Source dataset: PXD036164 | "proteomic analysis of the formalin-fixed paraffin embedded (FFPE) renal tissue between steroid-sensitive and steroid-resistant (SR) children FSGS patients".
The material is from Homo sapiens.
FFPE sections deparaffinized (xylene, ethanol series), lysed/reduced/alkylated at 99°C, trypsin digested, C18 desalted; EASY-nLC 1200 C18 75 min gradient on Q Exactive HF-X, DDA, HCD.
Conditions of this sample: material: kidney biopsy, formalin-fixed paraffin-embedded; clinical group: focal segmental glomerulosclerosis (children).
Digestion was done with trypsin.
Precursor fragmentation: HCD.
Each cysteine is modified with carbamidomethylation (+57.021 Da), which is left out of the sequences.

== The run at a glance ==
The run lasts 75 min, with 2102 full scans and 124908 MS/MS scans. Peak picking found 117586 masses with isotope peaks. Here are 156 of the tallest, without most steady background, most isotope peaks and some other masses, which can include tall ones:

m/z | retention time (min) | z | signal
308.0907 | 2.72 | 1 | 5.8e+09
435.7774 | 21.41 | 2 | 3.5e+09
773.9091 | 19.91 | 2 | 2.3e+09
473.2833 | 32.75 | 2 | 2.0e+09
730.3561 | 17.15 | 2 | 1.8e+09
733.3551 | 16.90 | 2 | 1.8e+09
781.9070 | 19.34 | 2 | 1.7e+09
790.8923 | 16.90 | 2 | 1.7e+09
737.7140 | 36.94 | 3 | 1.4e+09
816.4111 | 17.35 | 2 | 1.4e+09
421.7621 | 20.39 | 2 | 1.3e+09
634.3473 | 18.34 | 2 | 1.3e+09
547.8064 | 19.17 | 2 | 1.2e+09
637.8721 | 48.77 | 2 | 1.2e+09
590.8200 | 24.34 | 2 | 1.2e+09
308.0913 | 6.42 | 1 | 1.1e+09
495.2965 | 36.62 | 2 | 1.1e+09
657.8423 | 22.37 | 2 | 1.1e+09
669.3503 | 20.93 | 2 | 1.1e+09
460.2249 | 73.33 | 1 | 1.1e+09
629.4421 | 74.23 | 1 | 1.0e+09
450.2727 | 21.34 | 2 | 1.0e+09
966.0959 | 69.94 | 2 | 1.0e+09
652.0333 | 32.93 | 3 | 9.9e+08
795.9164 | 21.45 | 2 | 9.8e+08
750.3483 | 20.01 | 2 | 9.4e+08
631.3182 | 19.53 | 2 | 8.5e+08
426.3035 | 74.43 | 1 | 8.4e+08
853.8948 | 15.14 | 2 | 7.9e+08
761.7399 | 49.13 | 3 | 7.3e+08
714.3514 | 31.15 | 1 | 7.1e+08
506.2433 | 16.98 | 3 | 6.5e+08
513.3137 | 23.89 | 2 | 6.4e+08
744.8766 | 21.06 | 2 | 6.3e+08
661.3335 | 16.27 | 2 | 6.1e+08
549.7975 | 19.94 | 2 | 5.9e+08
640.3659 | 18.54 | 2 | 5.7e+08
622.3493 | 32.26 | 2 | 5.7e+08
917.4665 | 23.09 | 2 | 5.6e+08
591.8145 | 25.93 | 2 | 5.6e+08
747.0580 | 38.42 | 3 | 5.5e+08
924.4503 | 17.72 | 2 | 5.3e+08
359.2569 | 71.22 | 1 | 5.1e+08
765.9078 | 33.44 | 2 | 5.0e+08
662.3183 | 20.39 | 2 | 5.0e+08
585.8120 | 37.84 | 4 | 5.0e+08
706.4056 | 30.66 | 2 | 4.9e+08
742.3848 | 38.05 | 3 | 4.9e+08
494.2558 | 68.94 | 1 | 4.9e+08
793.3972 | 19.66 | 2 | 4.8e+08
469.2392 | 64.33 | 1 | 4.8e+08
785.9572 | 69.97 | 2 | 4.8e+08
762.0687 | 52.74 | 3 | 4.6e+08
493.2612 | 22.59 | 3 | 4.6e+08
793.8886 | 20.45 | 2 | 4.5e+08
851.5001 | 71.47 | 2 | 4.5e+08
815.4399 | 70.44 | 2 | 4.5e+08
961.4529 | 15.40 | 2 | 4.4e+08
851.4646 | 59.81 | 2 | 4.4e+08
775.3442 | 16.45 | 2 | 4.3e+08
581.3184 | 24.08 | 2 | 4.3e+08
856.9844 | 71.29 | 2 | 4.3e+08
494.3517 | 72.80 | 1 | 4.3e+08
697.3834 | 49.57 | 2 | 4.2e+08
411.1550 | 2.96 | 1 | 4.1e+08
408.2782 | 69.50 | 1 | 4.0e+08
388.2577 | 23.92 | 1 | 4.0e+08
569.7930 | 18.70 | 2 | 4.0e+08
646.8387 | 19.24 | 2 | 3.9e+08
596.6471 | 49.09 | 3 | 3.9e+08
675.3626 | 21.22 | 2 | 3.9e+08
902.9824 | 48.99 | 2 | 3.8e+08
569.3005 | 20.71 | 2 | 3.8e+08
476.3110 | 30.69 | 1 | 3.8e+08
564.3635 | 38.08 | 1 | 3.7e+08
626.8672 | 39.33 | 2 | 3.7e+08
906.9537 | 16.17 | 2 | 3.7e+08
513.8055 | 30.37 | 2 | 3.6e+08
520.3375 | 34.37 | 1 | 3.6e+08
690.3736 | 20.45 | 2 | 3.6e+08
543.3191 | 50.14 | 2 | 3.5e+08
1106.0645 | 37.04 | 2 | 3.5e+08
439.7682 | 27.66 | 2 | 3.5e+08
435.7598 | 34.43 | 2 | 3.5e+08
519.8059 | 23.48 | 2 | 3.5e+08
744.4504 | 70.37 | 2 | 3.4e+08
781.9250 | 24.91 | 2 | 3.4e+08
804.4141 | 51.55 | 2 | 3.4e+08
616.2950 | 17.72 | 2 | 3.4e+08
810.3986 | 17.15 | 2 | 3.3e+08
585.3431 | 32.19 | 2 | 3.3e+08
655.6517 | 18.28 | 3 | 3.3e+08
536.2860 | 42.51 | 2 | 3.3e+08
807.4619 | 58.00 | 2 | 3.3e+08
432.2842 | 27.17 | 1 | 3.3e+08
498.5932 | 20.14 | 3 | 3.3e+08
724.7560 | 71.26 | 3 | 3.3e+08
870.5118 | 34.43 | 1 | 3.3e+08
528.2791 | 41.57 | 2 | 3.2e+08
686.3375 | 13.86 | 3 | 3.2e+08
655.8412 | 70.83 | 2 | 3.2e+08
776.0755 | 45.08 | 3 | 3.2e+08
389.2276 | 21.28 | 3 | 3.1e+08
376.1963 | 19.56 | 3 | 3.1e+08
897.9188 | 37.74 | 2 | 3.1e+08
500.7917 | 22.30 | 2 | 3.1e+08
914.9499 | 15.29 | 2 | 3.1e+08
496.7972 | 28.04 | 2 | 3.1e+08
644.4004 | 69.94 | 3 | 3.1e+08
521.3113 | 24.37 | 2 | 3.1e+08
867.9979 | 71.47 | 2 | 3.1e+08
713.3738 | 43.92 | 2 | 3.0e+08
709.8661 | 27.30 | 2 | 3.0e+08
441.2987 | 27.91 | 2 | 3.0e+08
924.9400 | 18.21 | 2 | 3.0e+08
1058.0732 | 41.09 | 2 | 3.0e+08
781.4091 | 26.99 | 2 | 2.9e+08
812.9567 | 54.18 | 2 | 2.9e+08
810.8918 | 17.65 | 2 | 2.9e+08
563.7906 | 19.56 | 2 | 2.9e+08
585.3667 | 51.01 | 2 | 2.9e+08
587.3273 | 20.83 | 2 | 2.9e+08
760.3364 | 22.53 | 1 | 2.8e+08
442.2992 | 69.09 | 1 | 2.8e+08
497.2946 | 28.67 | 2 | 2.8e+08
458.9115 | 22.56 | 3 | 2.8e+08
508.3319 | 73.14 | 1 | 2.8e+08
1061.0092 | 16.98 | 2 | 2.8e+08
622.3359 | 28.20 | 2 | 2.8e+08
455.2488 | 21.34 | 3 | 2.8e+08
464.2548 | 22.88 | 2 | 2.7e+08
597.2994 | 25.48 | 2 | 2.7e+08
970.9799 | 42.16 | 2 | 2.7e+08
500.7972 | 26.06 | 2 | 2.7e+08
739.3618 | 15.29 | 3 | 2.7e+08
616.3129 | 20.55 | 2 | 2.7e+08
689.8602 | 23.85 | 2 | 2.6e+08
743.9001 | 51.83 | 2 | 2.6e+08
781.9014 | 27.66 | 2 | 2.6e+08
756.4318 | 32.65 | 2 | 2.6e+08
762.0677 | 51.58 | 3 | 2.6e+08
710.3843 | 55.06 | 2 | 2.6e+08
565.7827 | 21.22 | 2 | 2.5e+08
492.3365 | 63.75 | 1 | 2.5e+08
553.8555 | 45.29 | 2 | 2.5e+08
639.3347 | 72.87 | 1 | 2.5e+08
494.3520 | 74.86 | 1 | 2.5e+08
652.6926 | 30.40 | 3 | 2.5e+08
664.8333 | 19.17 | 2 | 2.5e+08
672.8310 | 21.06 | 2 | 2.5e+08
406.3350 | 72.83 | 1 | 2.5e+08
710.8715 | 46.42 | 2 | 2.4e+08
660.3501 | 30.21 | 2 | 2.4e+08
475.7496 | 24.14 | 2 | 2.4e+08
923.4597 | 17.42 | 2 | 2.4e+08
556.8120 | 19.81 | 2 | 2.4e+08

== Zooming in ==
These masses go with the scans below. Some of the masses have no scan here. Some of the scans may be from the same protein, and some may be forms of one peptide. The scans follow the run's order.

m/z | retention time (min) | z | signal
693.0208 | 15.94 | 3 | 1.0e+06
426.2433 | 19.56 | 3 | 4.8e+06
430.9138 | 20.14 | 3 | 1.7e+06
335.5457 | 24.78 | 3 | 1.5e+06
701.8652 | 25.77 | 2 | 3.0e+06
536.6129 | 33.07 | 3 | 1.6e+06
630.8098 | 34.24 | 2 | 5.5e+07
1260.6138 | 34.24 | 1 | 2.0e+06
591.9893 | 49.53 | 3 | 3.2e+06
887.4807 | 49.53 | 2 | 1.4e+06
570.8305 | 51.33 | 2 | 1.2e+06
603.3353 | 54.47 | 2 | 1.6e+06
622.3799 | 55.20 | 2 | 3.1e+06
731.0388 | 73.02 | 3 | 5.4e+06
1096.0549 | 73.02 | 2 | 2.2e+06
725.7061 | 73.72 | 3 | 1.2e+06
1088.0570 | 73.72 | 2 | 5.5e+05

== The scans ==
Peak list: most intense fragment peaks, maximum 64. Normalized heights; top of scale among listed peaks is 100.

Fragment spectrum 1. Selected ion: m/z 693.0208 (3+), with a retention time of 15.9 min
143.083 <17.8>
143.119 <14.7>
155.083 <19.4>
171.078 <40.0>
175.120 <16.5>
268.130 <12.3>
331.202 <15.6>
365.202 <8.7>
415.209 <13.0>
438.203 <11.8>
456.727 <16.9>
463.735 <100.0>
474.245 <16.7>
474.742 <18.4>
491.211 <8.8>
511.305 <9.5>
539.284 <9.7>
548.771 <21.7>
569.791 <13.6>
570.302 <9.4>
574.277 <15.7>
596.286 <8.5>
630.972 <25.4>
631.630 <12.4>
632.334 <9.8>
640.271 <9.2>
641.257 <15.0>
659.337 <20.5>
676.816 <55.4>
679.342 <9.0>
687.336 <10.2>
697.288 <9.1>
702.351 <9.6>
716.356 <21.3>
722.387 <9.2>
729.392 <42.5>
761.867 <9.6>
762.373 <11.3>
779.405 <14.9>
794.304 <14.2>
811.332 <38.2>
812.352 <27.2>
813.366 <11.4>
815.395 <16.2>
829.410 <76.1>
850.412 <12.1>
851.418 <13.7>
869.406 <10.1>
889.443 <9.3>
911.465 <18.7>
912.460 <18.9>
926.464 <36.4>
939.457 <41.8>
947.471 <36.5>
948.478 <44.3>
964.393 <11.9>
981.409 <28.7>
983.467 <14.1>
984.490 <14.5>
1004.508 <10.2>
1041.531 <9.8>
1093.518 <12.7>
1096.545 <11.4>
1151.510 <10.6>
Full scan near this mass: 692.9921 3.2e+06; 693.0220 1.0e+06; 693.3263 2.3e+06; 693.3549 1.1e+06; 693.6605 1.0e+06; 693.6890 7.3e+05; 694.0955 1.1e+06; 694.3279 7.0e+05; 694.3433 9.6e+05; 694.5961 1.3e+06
Putative IDs:
- TEEARPSPAPGPGTPTGTPTR (prob. 90%)
Protein: TBC1 domain family member 10B (TBC1D10B, Q4KMP7)
Peaks accounted for: 175.12 y1 | 365.20 y7²⁺ | 569.79 y12²⁺ | 632.33 y6 | 659.34 y20³⁺ | 687.34 precursor-NH3³⁺ | 729.39 y7 | 850.41 b8-H2O | 911.47 a9 | 939.46 b9 | 1041.53 y11 | 1093.52 b11

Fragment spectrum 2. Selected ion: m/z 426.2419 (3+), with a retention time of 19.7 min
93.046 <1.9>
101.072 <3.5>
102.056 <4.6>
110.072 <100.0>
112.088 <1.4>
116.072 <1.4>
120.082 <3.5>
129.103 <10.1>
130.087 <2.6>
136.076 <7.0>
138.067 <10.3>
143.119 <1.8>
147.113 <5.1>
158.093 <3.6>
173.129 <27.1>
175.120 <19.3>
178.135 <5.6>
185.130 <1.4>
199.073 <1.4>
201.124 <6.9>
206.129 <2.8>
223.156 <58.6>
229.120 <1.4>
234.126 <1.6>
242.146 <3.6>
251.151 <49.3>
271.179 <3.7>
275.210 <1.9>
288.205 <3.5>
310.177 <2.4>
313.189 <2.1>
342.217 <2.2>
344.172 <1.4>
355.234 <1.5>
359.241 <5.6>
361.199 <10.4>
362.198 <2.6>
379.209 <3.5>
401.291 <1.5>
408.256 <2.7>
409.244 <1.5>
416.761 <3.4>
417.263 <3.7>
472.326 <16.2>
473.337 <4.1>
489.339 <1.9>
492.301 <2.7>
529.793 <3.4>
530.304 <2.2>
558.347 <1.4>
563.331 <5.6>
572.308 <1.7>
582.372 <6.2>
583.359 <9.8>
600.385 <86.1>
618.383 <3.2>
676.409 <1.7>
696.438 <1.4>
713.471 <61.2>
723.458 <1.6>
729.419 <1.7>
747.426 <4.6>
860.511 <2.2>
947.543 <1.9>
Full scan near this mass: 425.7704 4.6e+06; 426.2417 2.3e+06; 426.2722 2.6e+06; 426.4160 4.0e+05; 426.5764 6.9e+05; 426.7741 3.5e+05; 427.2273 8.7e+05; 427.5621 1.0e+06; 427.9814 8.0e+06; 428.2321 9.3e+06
Putative IDs:
- TVESLEETLKK (prob. 90%)
Protein: Prostaglandin reductase 1 (PTGR1, Q14914)
Peaks accounted for: 102.06 imm. E | 129.10 y1-H2O | 130.09 y1-NH3 | 147.11 y1 | 173.13 a2 | 201.12 b2 | 275.21 y2 | 489.34 y4 | 529.79 y9-H2O²⁺ | 618.38 y5 | 729.42 y6-H2O | 747.43 y6 | 860.51 y7 | 947.54 y8

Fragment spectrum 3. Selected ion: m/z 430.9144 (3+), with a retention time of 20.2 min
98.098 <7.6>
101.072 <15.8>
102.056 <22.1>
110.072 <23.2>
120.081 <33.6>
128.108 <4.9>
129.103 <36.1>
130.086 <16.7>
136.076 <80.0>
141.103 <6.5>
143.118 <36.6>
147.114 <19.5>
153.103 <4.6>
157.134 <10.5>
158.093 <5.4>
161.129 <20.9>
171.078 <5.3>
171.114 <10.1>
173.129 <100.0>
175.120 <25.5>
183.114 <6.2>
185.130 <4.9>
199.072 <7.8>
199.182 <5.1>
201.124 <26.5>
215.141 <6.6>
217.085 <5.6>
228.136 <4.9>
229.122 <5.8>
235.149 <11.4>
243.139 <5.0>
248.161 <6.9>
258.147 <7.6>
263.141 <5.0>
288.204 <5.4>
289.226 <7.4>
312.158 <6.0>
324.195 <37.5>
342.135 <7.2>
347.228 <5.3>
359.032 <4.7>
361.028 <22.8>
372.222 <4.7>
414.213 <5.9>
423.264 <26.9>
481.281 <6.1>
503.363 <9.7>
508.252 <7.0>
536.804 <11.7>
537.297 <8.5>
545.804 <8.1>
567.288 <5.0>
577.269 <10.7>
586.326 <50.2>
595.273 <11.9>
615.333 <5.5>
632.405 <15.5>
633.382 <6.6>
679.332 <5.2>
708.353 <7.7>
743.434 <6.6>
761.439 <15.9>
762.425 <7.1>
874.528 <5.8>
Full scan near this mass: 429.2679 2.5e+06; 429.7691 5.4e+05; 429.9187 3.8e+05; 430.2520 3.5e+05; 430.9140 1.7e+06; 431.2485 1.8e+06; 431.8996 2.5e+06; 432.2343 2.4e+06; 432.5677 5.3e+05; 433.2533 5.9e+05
Against scan 2, the neutral mass is about 14.02 Da heavier. Shared peaks include scan 2's b2 and y1. Moved by the same mass: that scan's y2 to 289.23, y4 to 503.36, y5 to 632.41, y6 to 761.44, y7 to 874.53.
Putative IDs:
- TVESLEETLK[Methyl]K (prob. 90%)
Protein: Prostaglandin reductase 1 (PTGR1, Q14914)
Peaks accounted for: 102.06 imm. E | 129.10 y1-H2O | 130.09 y1-NH3 | 147.11 y1 | 173.13 a2 | 183.11 b2-H2O | 201.12 b2 | 289.23 y2 | 312.16 b3-H2O | 372.22 y6-H2O²⁺ | 481.28 y8²⁺ | 503.36 y4 | 536.80 y9-H2O²⁺ | 537.30 y9-NH3²⁺ | 545.80 y9²⁺ | 586.33 y10-H2O²⁺ | 632.41 y5 | 743.43 y6-H2O | 761.44 y6 | 874.53 y7

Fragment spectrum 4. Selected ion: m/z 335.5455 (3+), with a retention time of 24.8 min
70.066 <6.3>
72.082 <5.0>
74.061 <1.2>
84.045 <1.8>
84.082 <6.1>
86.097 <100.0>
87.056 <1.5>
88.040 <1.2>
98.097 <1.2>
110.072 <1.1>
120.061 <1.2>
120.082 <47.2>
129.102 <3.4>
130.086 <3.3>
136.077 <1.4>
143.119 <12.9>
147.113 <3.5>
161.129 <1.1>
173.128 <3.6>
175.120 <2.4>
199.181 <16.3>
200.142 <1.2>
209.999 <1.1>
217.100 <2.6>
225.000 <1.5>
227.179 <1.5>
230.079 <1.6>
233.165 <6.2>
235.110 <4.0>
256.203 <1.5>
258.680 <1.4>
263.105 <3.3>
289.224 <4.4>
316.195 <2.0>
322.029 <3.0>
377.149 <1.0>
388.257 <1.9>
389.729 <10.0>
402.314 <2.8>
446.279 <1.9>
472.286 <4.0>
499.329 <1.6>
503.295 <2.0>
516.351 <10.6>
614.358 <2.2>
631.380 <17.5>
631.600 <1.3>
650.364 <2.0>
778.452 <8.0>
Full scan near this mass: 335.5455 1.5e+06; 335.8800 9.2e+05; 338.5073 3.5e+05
Putative IDs:
- IIKEFINK (prob. 50%)
- IIKFLNEK (prob. 5%)
Protein: Solute carrier family 2, facilitated glucose transporter member 14 (SLC2A14, Q8TDB8) (or a close relative), if the peptide is right
Peaks accounted for under the best match: 74.06 y1²⁺ | 84.05 imm. E-H2O | 84.08 imm. K-NH3 | 86.10 imm. L/I | 87.06 imm. N | 120.08 imm. F | 129.10 y1-H2O | 130.09 y1-NH3 | 147.11 y1 | 199.18 a2 | 227.18 b2 | 316.20 b5²⁺ | 389.73 y6²⁺ | 446.28 y7²⁺ | 614.36 b5-NH3 | 631.38 b5 | 650.36 y5 | 778.45 y6

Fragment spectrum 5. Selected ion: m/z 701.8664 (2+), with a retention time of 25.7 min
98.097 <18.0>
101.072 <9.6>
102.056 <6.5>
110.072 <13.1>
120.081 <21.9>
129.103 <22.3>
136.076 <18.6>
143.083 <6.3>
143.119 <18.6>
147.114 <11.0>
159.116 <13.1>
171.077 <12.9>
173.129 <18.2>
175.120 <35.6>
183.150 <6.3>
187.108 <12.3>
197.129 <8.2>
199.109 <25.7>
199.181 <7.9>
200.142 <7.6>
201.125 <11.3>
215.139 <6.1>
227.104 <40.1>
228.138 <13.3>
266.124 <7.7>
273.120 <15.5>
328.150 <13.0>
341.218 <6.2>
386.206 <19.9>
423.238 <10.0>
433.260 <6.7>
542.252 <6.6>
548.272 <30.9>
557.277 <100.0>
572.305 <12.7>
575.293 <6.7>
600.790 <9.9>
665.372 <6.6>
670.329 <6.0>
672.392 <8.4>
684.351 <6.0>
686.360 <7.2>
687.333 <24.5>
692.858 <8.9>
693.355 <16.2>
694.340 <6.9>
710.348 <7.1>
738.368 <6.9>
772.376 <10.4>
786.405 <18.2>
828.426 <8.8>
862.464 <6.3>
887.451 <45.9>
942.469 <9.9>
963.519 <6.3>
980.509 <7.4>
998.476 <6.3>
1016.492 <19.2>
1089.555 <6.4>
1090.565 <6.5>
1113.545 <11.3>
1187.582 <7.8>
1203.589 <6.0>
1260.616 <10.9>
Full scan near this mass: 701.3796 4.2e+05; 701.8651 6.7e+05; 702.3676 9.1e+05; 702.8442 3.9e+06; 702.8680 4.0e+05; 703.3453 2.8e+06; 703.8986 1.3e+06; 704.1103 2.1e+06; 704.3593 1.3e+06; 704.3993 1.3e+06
Putative IDs:
- K[Methyl]GNFNYIEFTR (prob. 90%)
Protein: Myosin regulatory light chain 12A (MYL12A, P19105) (or a close relative)
Peaks accounted for: 102.06 imm. E | 120.08 imm. F | 136.08 imm. Y | 175.12 y1 | 200.14 b2 | 423.24 y3 | 557.28 b5-H2O | 575.29 b5 | 665.37 y5 | 692.86 precursor-H2O²⁺ | 693.36 precursor-NH3²⁺ | 738.37 b6 | 828.43 y6 | 942.47 y7 | 980.51 b8 | 1089.56 y8 | 1090.57 y8 isotope | 1203.59 y9 | 1260.62 y10

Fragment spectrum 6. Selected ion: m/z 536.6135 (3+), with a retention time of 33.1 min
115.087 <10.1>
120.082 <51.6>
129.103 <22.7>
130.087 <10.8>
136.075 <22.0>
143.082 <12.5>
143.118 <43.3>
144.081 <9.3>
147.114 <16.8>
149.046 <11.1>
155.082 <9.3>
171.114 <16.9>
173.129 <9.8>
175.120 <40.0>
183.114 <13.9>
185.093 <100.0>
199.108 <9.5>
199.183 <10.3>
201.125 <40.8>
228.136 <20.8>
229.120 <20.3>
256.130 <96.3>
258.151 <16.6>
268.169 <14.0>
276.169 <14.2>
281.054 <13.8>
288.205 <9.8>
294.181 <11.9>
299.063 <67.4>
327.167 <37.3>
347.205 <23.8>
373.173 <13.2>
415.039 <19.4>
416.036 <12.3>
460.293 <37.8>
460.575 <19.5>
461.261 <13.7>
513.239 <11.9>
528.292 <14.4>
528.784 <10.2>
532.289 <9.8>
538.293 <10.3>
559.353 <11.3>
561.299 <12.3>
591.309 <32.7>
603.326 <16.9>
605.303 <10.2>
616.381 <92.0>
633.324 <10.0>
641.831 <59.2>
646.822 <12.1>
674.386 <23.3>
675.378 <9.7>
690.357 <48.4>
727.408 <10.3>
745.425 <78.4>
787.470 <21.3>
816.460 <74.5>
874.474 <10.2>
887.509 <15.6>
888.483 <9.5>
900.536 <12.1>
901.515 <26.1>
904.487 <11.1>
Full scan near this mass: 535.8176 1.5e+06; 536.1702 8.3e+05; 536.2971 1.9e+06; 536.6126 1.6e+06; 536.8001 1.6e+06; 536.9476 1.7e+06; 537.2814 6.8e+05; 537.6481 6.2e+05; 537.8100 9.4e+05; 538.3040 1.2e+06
Putative IDs:
- LDPTGTFEK[Methyl]EMIGR (prob. 25%)
- LDPTGTFE[Methyl]KEMIGR (prob. 10%)
Protein: 2,4-dienoyl-CoA reductase [(3E)-enoyl-CoA-producing], mitochondrial (DECR1, Q16698), if the peptide is right
Peaks accounted for under the best match: 120.08 imm. F | 175.12 y1 | 201.13 a2 | 229.12 b2 | 460.58 y12³⁺ | 591.31 y10²⁺ | 633.32 y11-NH3²⁺ | 641.83 y11²⁺ | 690.36 y12²⁺

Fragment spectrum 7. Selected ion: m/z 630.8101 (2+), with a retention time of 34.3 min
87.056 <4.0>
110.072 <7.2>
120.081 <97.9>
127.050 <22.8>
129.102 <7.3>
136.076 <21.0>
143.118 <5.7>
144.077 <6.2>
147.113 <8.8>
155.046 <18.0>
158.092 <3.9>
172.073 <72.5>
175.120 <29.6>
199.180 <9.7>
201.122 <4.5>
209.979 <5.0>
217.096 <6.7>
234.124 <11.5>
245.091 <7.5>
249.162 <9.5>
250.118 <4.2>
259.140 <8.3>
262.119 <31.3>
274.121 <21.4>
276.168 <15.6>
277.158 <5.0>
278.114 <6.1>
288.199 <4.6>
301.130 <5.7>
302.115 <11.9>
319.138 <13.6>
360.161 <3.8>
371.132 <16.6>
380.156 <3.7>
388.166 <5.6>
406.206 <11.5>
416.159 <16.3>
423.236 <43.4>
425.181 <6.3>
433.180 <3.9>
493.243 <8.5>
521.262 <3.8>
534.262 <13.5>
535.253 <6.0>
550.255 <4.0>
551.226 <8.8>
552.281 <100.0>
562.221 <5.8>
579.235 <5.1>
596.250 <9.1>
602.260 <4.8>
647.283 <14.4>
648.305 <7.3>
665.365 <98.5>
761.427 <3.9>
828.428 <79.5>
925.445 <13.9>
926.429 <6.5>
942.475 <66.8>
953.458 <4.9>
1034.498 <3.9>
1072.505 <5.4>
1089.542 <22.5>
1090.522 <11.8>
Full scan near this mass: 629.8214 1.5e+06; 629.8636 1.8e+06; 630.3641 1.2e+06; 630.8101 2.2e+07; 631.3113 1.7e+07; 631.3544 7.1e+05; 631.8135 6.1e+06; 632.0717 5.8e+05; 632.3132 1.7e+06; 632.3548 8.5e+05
Relative to scan 5, this peptide measures about 142.11 Da lighter. Shared peaks include scan 5's y1, y3, y5, y6, y7 and y8. Moved by the same mass: that scan's b6 to 596.25 (b5 here).
Putative IDs:
- GNFNYIEFTR (prob. 99%)
Protein: Myosin regulatory light chain 12A (MYL12A, P19105) (or a close relative)
Peaks accounted for: 87.06 imm. N | 120.08 imm. F | 136.08 imm. Y | 144.08 a2 | 155.05 b2-NH3 | 158.09 y1-NH3 | 172.07 b2 | 175.12 y1 | 234.12 internal NF-CO | 249.16 internal YI-CO | 250.12 internal NY-CO | 259.14 y2-NH3 | 262.12 internal NF | 276.17 y2 | 277.16 internal YI | 278.11 internal NY | 301.13 b3-H2O | 302.12 b3-NH3 | 319.14 b3 | 406.21 y3-NH3 | 416.16 b4-NH3 | 423.24 y3 | 425.18 internal FNY | 535.25 y4-NH3 | 552.28 y4 | 596.25 b5 | 665.37 y5 | 828.43 y6 | 925.45 y7-NH3 | 942.48 y7 | 1072.51 y8-NH3 | 1089.54 y8

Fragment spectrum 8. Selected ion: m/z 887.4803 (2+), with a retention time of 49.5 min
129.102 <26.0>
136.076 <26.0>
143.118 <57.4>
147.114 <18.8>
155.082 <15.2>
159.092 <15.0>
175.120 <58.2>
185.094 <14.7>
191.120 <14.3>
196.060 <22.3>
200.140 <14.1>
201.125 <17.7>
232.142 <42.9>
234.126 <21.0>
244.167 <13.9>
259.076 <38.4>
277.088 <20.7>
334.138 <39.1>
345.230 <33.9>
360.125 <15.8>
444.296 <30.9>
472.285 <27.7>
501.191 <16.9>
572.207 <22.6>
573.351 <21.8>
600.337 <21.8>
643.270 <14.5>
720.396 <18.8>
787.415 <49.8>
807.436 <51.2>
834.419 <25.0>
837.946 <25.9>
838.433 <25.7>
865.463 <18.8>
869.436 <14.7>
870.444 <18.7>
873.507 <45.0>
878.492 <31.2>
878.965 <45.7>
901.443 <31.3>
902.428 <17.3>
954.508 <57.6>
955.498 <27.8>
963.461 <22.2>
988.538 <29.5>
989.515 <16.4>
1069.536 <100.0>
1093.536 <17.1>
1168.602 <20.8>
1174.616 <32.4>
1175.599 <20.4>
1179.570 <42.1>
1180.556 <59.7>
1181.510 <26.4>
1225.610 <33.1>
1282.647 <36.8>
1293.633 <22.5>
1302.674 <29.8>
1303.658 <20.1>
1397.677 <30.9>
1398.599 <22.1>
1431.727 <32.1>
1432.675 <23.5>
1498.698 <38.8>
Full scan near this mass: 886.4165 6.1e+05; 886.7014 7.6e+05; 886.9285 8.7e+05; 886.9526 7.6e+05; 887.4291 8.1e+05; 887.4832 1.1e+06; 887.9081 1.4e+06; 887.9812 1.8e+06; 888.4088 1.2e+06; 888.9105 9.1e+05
Putative IDs:
- VTK[Methyl]EQWDTIEELIR (prob. 90%)
Protein: 2,4-dienoyl-CoA reductase [(3E)-enoyl-CoA-producing], mitochondrial (DECR1, Q16698)
Peaks accounted for: 159.09 imm. W | 175.12 y1 | 201.13 b2 | 472.29 b4 | 600.34 b5 | 787.42 y12²⁺ | 837.95 y13²⁺ | 873.51 y7 | 878.97 precursor-NH3²⁺ | 901.44 b7 | 988.54 y8 | 1174.62 y9 | 1302.67 y10 | 1431.73 y11

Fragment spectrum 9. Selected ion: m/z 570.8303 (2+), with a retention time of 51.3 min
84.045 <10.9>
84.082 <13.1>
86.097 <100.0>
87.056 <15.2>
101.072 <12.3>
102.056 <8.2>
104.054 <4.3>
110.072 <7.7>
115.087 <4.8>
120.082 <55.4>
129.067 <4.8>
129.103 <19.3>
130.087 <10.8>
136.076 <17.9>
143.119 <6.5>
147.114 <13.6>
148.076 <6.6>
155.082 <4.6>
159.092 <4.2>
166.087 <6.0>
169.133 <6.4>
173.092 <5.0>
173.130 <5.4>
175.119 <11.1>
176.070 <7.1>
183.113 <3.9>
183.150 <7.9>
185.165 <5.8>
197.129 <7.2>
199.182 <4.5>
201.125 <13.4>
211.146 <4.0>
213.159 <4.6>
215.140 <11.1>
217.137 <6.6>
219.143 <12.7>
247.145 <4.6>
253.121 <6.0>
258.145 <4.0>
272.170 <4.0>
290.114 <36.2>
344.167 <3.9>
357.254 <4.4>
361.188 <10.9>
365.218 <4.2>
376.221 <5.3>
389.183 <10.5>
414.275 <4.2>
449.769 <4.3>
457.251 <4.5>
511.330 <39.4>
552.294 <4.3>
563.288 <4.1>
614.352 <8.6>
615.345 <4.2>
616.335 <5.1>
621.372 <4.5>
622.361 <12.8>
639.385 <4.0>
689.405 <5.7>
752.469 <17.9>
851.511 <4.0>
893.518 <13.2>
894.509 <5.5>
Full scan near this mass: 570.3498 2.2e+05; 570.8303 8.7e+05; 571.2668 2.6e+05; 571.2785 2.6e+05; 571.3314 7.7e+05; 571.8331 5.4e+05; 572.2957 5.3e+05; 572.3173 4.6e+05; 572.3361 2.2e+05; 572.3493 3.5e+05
Putative IDs:
- [Formyl]-FNVIQPGPIK (prob. 90%)
Protein: 2,4-dienoyl-CoA reductase [(3E)-enoyl-CoA-producing], mitochondrial (DECR1, Q16698)
Peaks accounted for: 84.05 imm. Q-NH3 | 84.08 imm. K-NH3 | 86.10 imm. L/I | 87.06 imm. N | 101.07 imm. Q | 120.08 imm. F | 129.10 y1-H2O | 130.09 y1-NH3 | 147.11 y1 | 148.08 a1 | 155.08 internal PG | 176.07 b1 | 183.15 internal PI-CO | 185.17 internal VI-CO | 211.15 internal PI | 213.16 internal VI | 290.11 b2 | 357.25 y3 | 361.19 a3 | 365.22 internal PGPI | 389.18 b3 | 414.28 y4 | 511.33 y5 | 622.36 y6-NH3 | 639.39 y6 | 752.47 y7

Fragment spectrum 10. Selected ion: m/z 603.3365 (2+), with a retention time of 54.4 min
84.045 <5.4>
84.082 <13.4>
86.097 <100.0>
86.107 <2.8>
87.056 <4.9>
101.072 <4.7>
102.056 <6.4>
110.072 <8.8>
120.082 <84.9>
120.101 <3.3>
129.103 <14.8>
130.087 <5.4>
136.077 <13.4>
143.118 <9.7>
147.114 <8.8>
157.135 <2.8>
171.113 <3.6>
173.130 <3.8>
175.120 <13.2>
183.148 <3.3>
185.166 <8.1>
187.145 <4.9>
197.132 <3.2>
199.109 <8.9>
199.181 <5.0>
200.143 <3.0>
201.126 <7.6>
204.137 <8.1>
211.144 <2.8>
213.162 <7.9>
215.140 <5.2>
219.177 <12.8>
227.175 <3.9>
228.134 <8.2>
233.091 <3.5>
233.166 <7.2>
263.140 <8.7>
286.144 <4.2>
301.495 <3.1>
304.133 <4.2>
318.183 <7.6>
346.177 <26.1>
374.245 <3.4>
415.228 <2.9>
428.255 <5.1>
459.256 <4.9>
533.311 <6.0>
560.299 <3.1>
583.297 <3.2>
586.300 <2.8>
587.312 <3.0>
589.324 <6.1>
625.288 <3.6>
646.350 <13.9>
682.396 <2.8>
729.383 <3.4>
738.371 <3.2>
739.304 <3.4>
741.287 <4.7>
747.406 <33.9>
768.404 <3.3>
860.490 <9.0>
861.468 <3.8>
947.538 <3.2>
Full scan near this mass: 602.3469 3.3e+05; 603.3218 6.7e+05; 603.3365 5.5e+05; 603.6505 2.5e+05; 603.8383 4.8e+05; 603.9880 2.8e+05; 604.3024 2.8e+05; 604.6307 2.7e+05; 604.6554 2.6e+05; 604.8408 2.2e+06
Putative IDs:
- [Formyl]-VAFITGGGTGLGK (prob. 90%)
Protein: 2,4-dienoyl-CoA reductase [(3E)-enoyl-CoA-producing], mitochondrial (DECR1, Q16698)
Peaks accounted for: 84.08 imm. K-NH3 | 86.10 imm. L/I | 120.08 imm. F | 129.10 y1-H2O | 130.09 y1-NH3 | 147.11 y1 | 171.11 a2 | 187.15 internal IT-CO | 197.13 internal IT-H2O | 199.11 b2 | 204.14 y2 | 215.14 internal IT | 228.13 internal GLG | 318.18 a3 | 346.18 b3 | 374.25 y4 | 459.26 b4 | 560.30 b5 | 589.32 y7 | 646.35 y8 | 729.38 y9-H2O | 747.41 y9 | 860.49 y10

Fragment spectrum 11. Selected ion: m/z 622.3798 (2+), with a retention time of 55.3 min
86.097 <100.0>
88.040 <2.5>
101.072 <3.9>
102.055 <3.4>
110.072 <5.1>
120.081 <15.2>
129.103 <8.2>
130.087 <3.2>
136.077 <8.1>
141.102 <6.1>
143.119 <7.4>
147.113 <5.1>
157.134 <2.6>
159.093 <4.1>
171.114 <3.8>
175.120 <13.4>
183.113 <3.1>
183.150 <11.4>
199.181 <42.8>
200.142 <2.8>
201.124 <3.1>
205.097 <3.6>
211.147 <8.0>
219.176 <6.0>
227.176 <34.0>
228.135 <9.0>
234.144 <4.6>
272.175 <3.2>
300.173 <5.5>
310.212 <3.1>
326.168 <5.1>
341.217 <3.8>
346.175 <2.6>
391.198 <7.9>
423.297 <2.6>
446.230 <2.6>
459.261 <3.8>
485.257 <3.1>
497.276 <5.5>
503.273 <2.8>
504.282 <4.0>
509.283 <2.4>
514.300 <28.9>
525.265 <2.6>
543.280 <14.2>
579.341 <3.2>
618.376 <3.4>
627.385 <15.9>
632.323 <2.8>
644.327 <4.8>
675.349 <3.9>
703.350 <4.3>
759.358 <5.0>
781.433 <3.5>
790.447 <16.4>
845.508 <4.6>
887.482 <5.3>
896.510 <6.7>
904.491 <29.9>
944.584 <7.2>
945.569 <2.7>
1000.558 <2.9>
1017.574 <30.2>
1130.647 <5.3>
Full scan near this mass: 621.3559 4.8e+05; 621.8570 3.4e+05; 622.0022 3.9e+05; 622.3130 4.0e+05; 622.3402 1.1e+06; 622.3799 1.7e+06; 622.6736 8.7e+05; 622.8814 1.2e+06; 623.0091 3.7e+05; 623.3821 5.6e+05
Putative IDs:
- ILLNYLPLER (prob. 99%)
Protein: TBC1 domain family member 13 (TBC1D13, Q9NVG8)
Peaks accounted for: 86.10 imm. L/I | 102.06 imm. E | 136.08 imm. Y | 175.12 y1 | 199.18 a2 | 200.14 internal LN-CO | 227.18 b2 | 228.14 internal LN | 341.22 internal LLN | 391.20 internal LNY | 497.28 y4-NH3 | 504.28 internal LLNY | 514.30 y4 | 627.39 y5 | 790.45 y6 | 904.49 y7 | 1000.56 y8-NH3 | 1017.57 y8 | 1130.65 y9
Another precursor seems to contribute: IPIVSSLADPLDTPPDSK/3 at m/z 622.34, with 147.11 y1 | 234.14 y2 | 423.30 b4 | 543.28 y5 | 644.33 y6 | 759.36 y7 | 896.51 b9

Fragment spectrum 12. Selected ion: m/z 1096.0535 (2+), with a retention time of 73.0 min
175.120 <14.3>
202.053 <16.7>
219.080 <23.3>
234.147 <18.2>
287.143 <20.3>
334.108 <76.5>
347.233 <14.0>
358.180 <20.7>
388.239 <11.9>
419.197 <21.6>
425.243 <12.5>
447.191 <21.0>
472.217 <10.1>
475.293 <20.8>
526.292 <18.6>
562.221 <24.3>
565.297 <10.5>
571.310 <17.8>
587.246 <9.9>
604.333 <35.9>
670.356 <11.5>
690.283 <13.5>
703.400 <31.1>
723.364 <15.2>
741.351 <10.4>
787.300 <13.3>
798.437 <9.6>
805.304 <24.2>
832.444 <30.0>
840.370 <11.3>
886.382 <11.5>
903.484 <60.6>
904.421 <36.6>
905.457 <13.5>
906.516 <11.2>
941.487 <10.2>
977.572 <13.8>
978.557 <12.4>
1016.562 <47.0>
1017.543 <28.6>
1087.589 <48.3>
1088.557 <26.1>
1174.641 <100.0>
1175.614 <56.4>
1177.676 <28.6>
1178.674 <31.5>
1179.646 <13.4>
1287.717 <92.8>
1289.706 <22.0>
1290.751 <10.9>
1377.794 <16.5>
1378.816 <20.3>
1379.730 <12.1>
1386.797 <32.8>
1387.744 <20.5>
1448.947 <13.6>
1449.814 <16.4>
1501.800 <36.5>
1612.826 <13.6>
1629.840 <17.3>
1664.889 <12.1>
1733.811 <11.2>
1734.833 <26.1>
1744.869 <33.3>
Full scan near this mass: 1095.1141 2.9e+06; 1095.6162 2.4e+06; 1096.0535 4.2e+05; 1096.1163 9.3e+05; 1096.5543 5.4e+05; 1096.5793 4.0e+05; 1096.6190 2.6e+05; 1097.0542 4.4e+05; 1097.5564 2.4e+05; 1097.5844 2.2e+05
Putative IDs:
- AM[Oxidation]DLDQDVLSALAEVEQLSK (prob. 99%)
Protein: Laminin subunit beta-1 (LAMB1, P07942)
Peaks accounted for: 219.08 b2 | 234.15 y2 | 334.11 b3 | 347.23 y3 | 419.20 a4 | 447.19 b4 | 475.29 y4 | 562.22 b5 | 604.33 y5 | 690.28 b6 | 703.40 y6 | 787.30 b7-H2O | 805.30 b7 | 832.44 y7 | 903.48 y8 | 1016.56 y9 | 1087.59 y10 | 1174.64 y11 | 1287.72 y12 | 1386.80 y13 | 1501.80 y14 | 1612.83 y15-NH3 | 1629.84 y15 | 1744.87 y16

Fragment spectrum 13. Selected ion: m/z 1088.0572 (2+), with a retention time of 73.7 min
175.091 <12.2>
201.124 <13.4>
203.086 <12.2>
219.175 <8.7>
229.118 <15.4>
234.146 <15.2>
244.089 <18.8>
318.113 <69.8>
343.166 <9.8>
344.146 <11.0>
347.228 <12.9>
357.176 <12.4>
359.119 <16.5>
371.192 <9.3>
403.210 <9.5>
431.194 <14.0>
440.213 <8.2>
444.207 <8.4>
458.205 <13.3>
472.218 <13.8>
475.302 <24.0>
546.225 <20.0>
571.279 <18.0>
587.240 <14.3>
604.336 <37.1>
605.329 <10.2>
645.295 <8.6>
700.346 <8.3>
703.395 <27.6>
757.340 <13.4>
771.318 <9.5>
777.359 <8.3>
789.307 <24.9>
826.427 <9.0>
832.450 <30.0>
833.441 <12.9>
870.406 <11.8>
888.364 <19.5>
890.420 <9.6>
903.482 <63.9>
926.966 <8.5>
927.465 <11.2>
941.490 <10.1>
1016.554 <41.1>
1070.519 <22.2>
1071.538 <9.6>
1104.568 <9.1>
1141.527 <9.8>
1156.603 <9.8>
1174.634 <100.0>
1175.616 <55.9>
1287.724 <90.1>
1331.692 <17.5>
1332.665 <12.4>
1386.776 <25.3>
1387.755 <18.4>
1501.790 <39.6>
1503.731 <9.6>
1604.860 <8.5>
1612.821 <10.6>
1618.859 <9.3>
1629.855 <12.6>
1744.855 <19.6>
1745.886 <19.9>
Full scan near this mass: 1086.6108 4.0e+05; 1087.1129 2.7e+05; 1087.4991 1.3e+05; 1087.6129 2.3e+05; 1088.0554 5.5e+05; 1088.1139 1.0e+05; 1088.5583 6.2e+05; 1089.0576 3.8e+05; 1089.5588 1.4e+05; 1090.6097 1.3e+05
Compared with scan 12, this peptide measures about 15.99 Da lighter. Shared peaks include scan 12's y7, y8, y9, y11, y12, y13, y14 and y15. Moved by the same mass: that scan's b2 to 203.09, b3 to 318.11, b4 to 431.19, b5 to 546.23, b7 to 789.31.
Putative IDs:
- AMDLDQDVLSALAEVEQLSK (prob. 99%)
Protein: Laminin subunit beta-1 (LAMB1, P07942)
Peaks accounted for: 175.09 a2 | 201.12 internal LS | 203.09 b2 | 229.12 internal DL | 234.15 y2 | 318.11 b3 | 344.15 internal DLD | 347.23 y3 | 357.18 internal LDQ | 359.12 internal DQD | 371.19 internal EQL | 431.19 b4 | 546.23 b5 | 604.34 y5 | 703.40 y6 | 789.31 b7 | 832.45 y7 | 888.36 b8 | 903.48 y8 | 1016.55 y9 | 1141.53 b11-H2O | 1156.60 y11-H2O | 1174.63 y11 | 1287.72 y12 | 1386.78 y13 | 1501.79 y14 | 1612.82 y15-NH3 | 1629.86 y15

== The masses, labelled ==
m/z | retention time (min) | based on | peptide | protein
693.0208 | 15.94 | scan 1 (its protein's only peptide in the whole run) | TEEARPSPAPGPGTPTGTPTR | TBC1D10B (rests on one peptide)
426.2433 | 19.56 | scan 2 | TVESLEETLKK | PTGR1
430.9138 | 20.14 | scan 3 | TVESLEETLK[Methyl]K | PTGR1
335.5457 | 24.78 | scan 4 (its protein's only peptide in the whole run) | IIKEFINK (uncertain) | SLC2A14 (or a close relative), if the peptide is right (rests on one peptide)
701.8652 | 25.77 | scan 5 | K[Methyl]GNFNYIEFTR | MYL12A (or a close relative)
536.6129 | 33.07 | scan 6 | LDPTGTFEK[Methyl]EMIGR (only a guess) | DECR1, if the peptide is right
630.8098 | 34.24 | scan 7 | GNFNYIEFTR | MYL12A (or a close relative)
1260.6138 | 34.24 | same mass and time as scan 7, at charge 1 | GNFNYIEFTR | MYL12A (or a close relative)
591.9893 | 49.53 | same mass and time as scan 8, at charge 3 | VTK[Methyl]EQWDTIEELIR | DECR1
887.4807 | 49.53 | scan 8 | VTK[Methyl]EQWDTIEELIR | DECR1
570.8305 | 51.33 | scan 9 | [Formyl]-FNVIQPGPIK | DECR1
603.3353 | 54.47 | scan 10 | [Formyl]-VAFITGGGTGLGK | DECR1
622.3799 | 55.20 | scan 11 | ILLNYLPLER | TBC1D13
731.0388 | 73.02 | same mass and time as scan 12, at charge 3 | AM[Oxidation]DLDQDVLSALAEVEQLSK | LAMB1
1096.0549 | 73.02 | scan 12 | AM[Oxidation]DLDQDVLSALAEVEQLSK | LAMB1
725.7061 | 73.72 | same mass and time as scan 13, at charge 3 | AMDLDQDVLSALAEVEQLSK | LAMB1
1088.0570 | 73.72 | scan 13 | AMDLDQDVLSALAEVEQLSK | LAMB1

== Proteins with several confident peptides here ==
- Scans 5 and 7: 2 peptides of Myosin regulatory light chain 12A (MYL12A, P19105). These scans cover residues 150-160 of its 171 residues. Each could also come from a close relative.
- Scans 8, 9 and 10: 3 peptides of 2,4-dienoyl-CoA reductase [(3E)-enoyl-CoA-producing], mitochondrial (DECR1, Q16698). These scans cover residues 61-73, 235-244 and 317-330 of its 335 residues. Scan 6 may belong here too.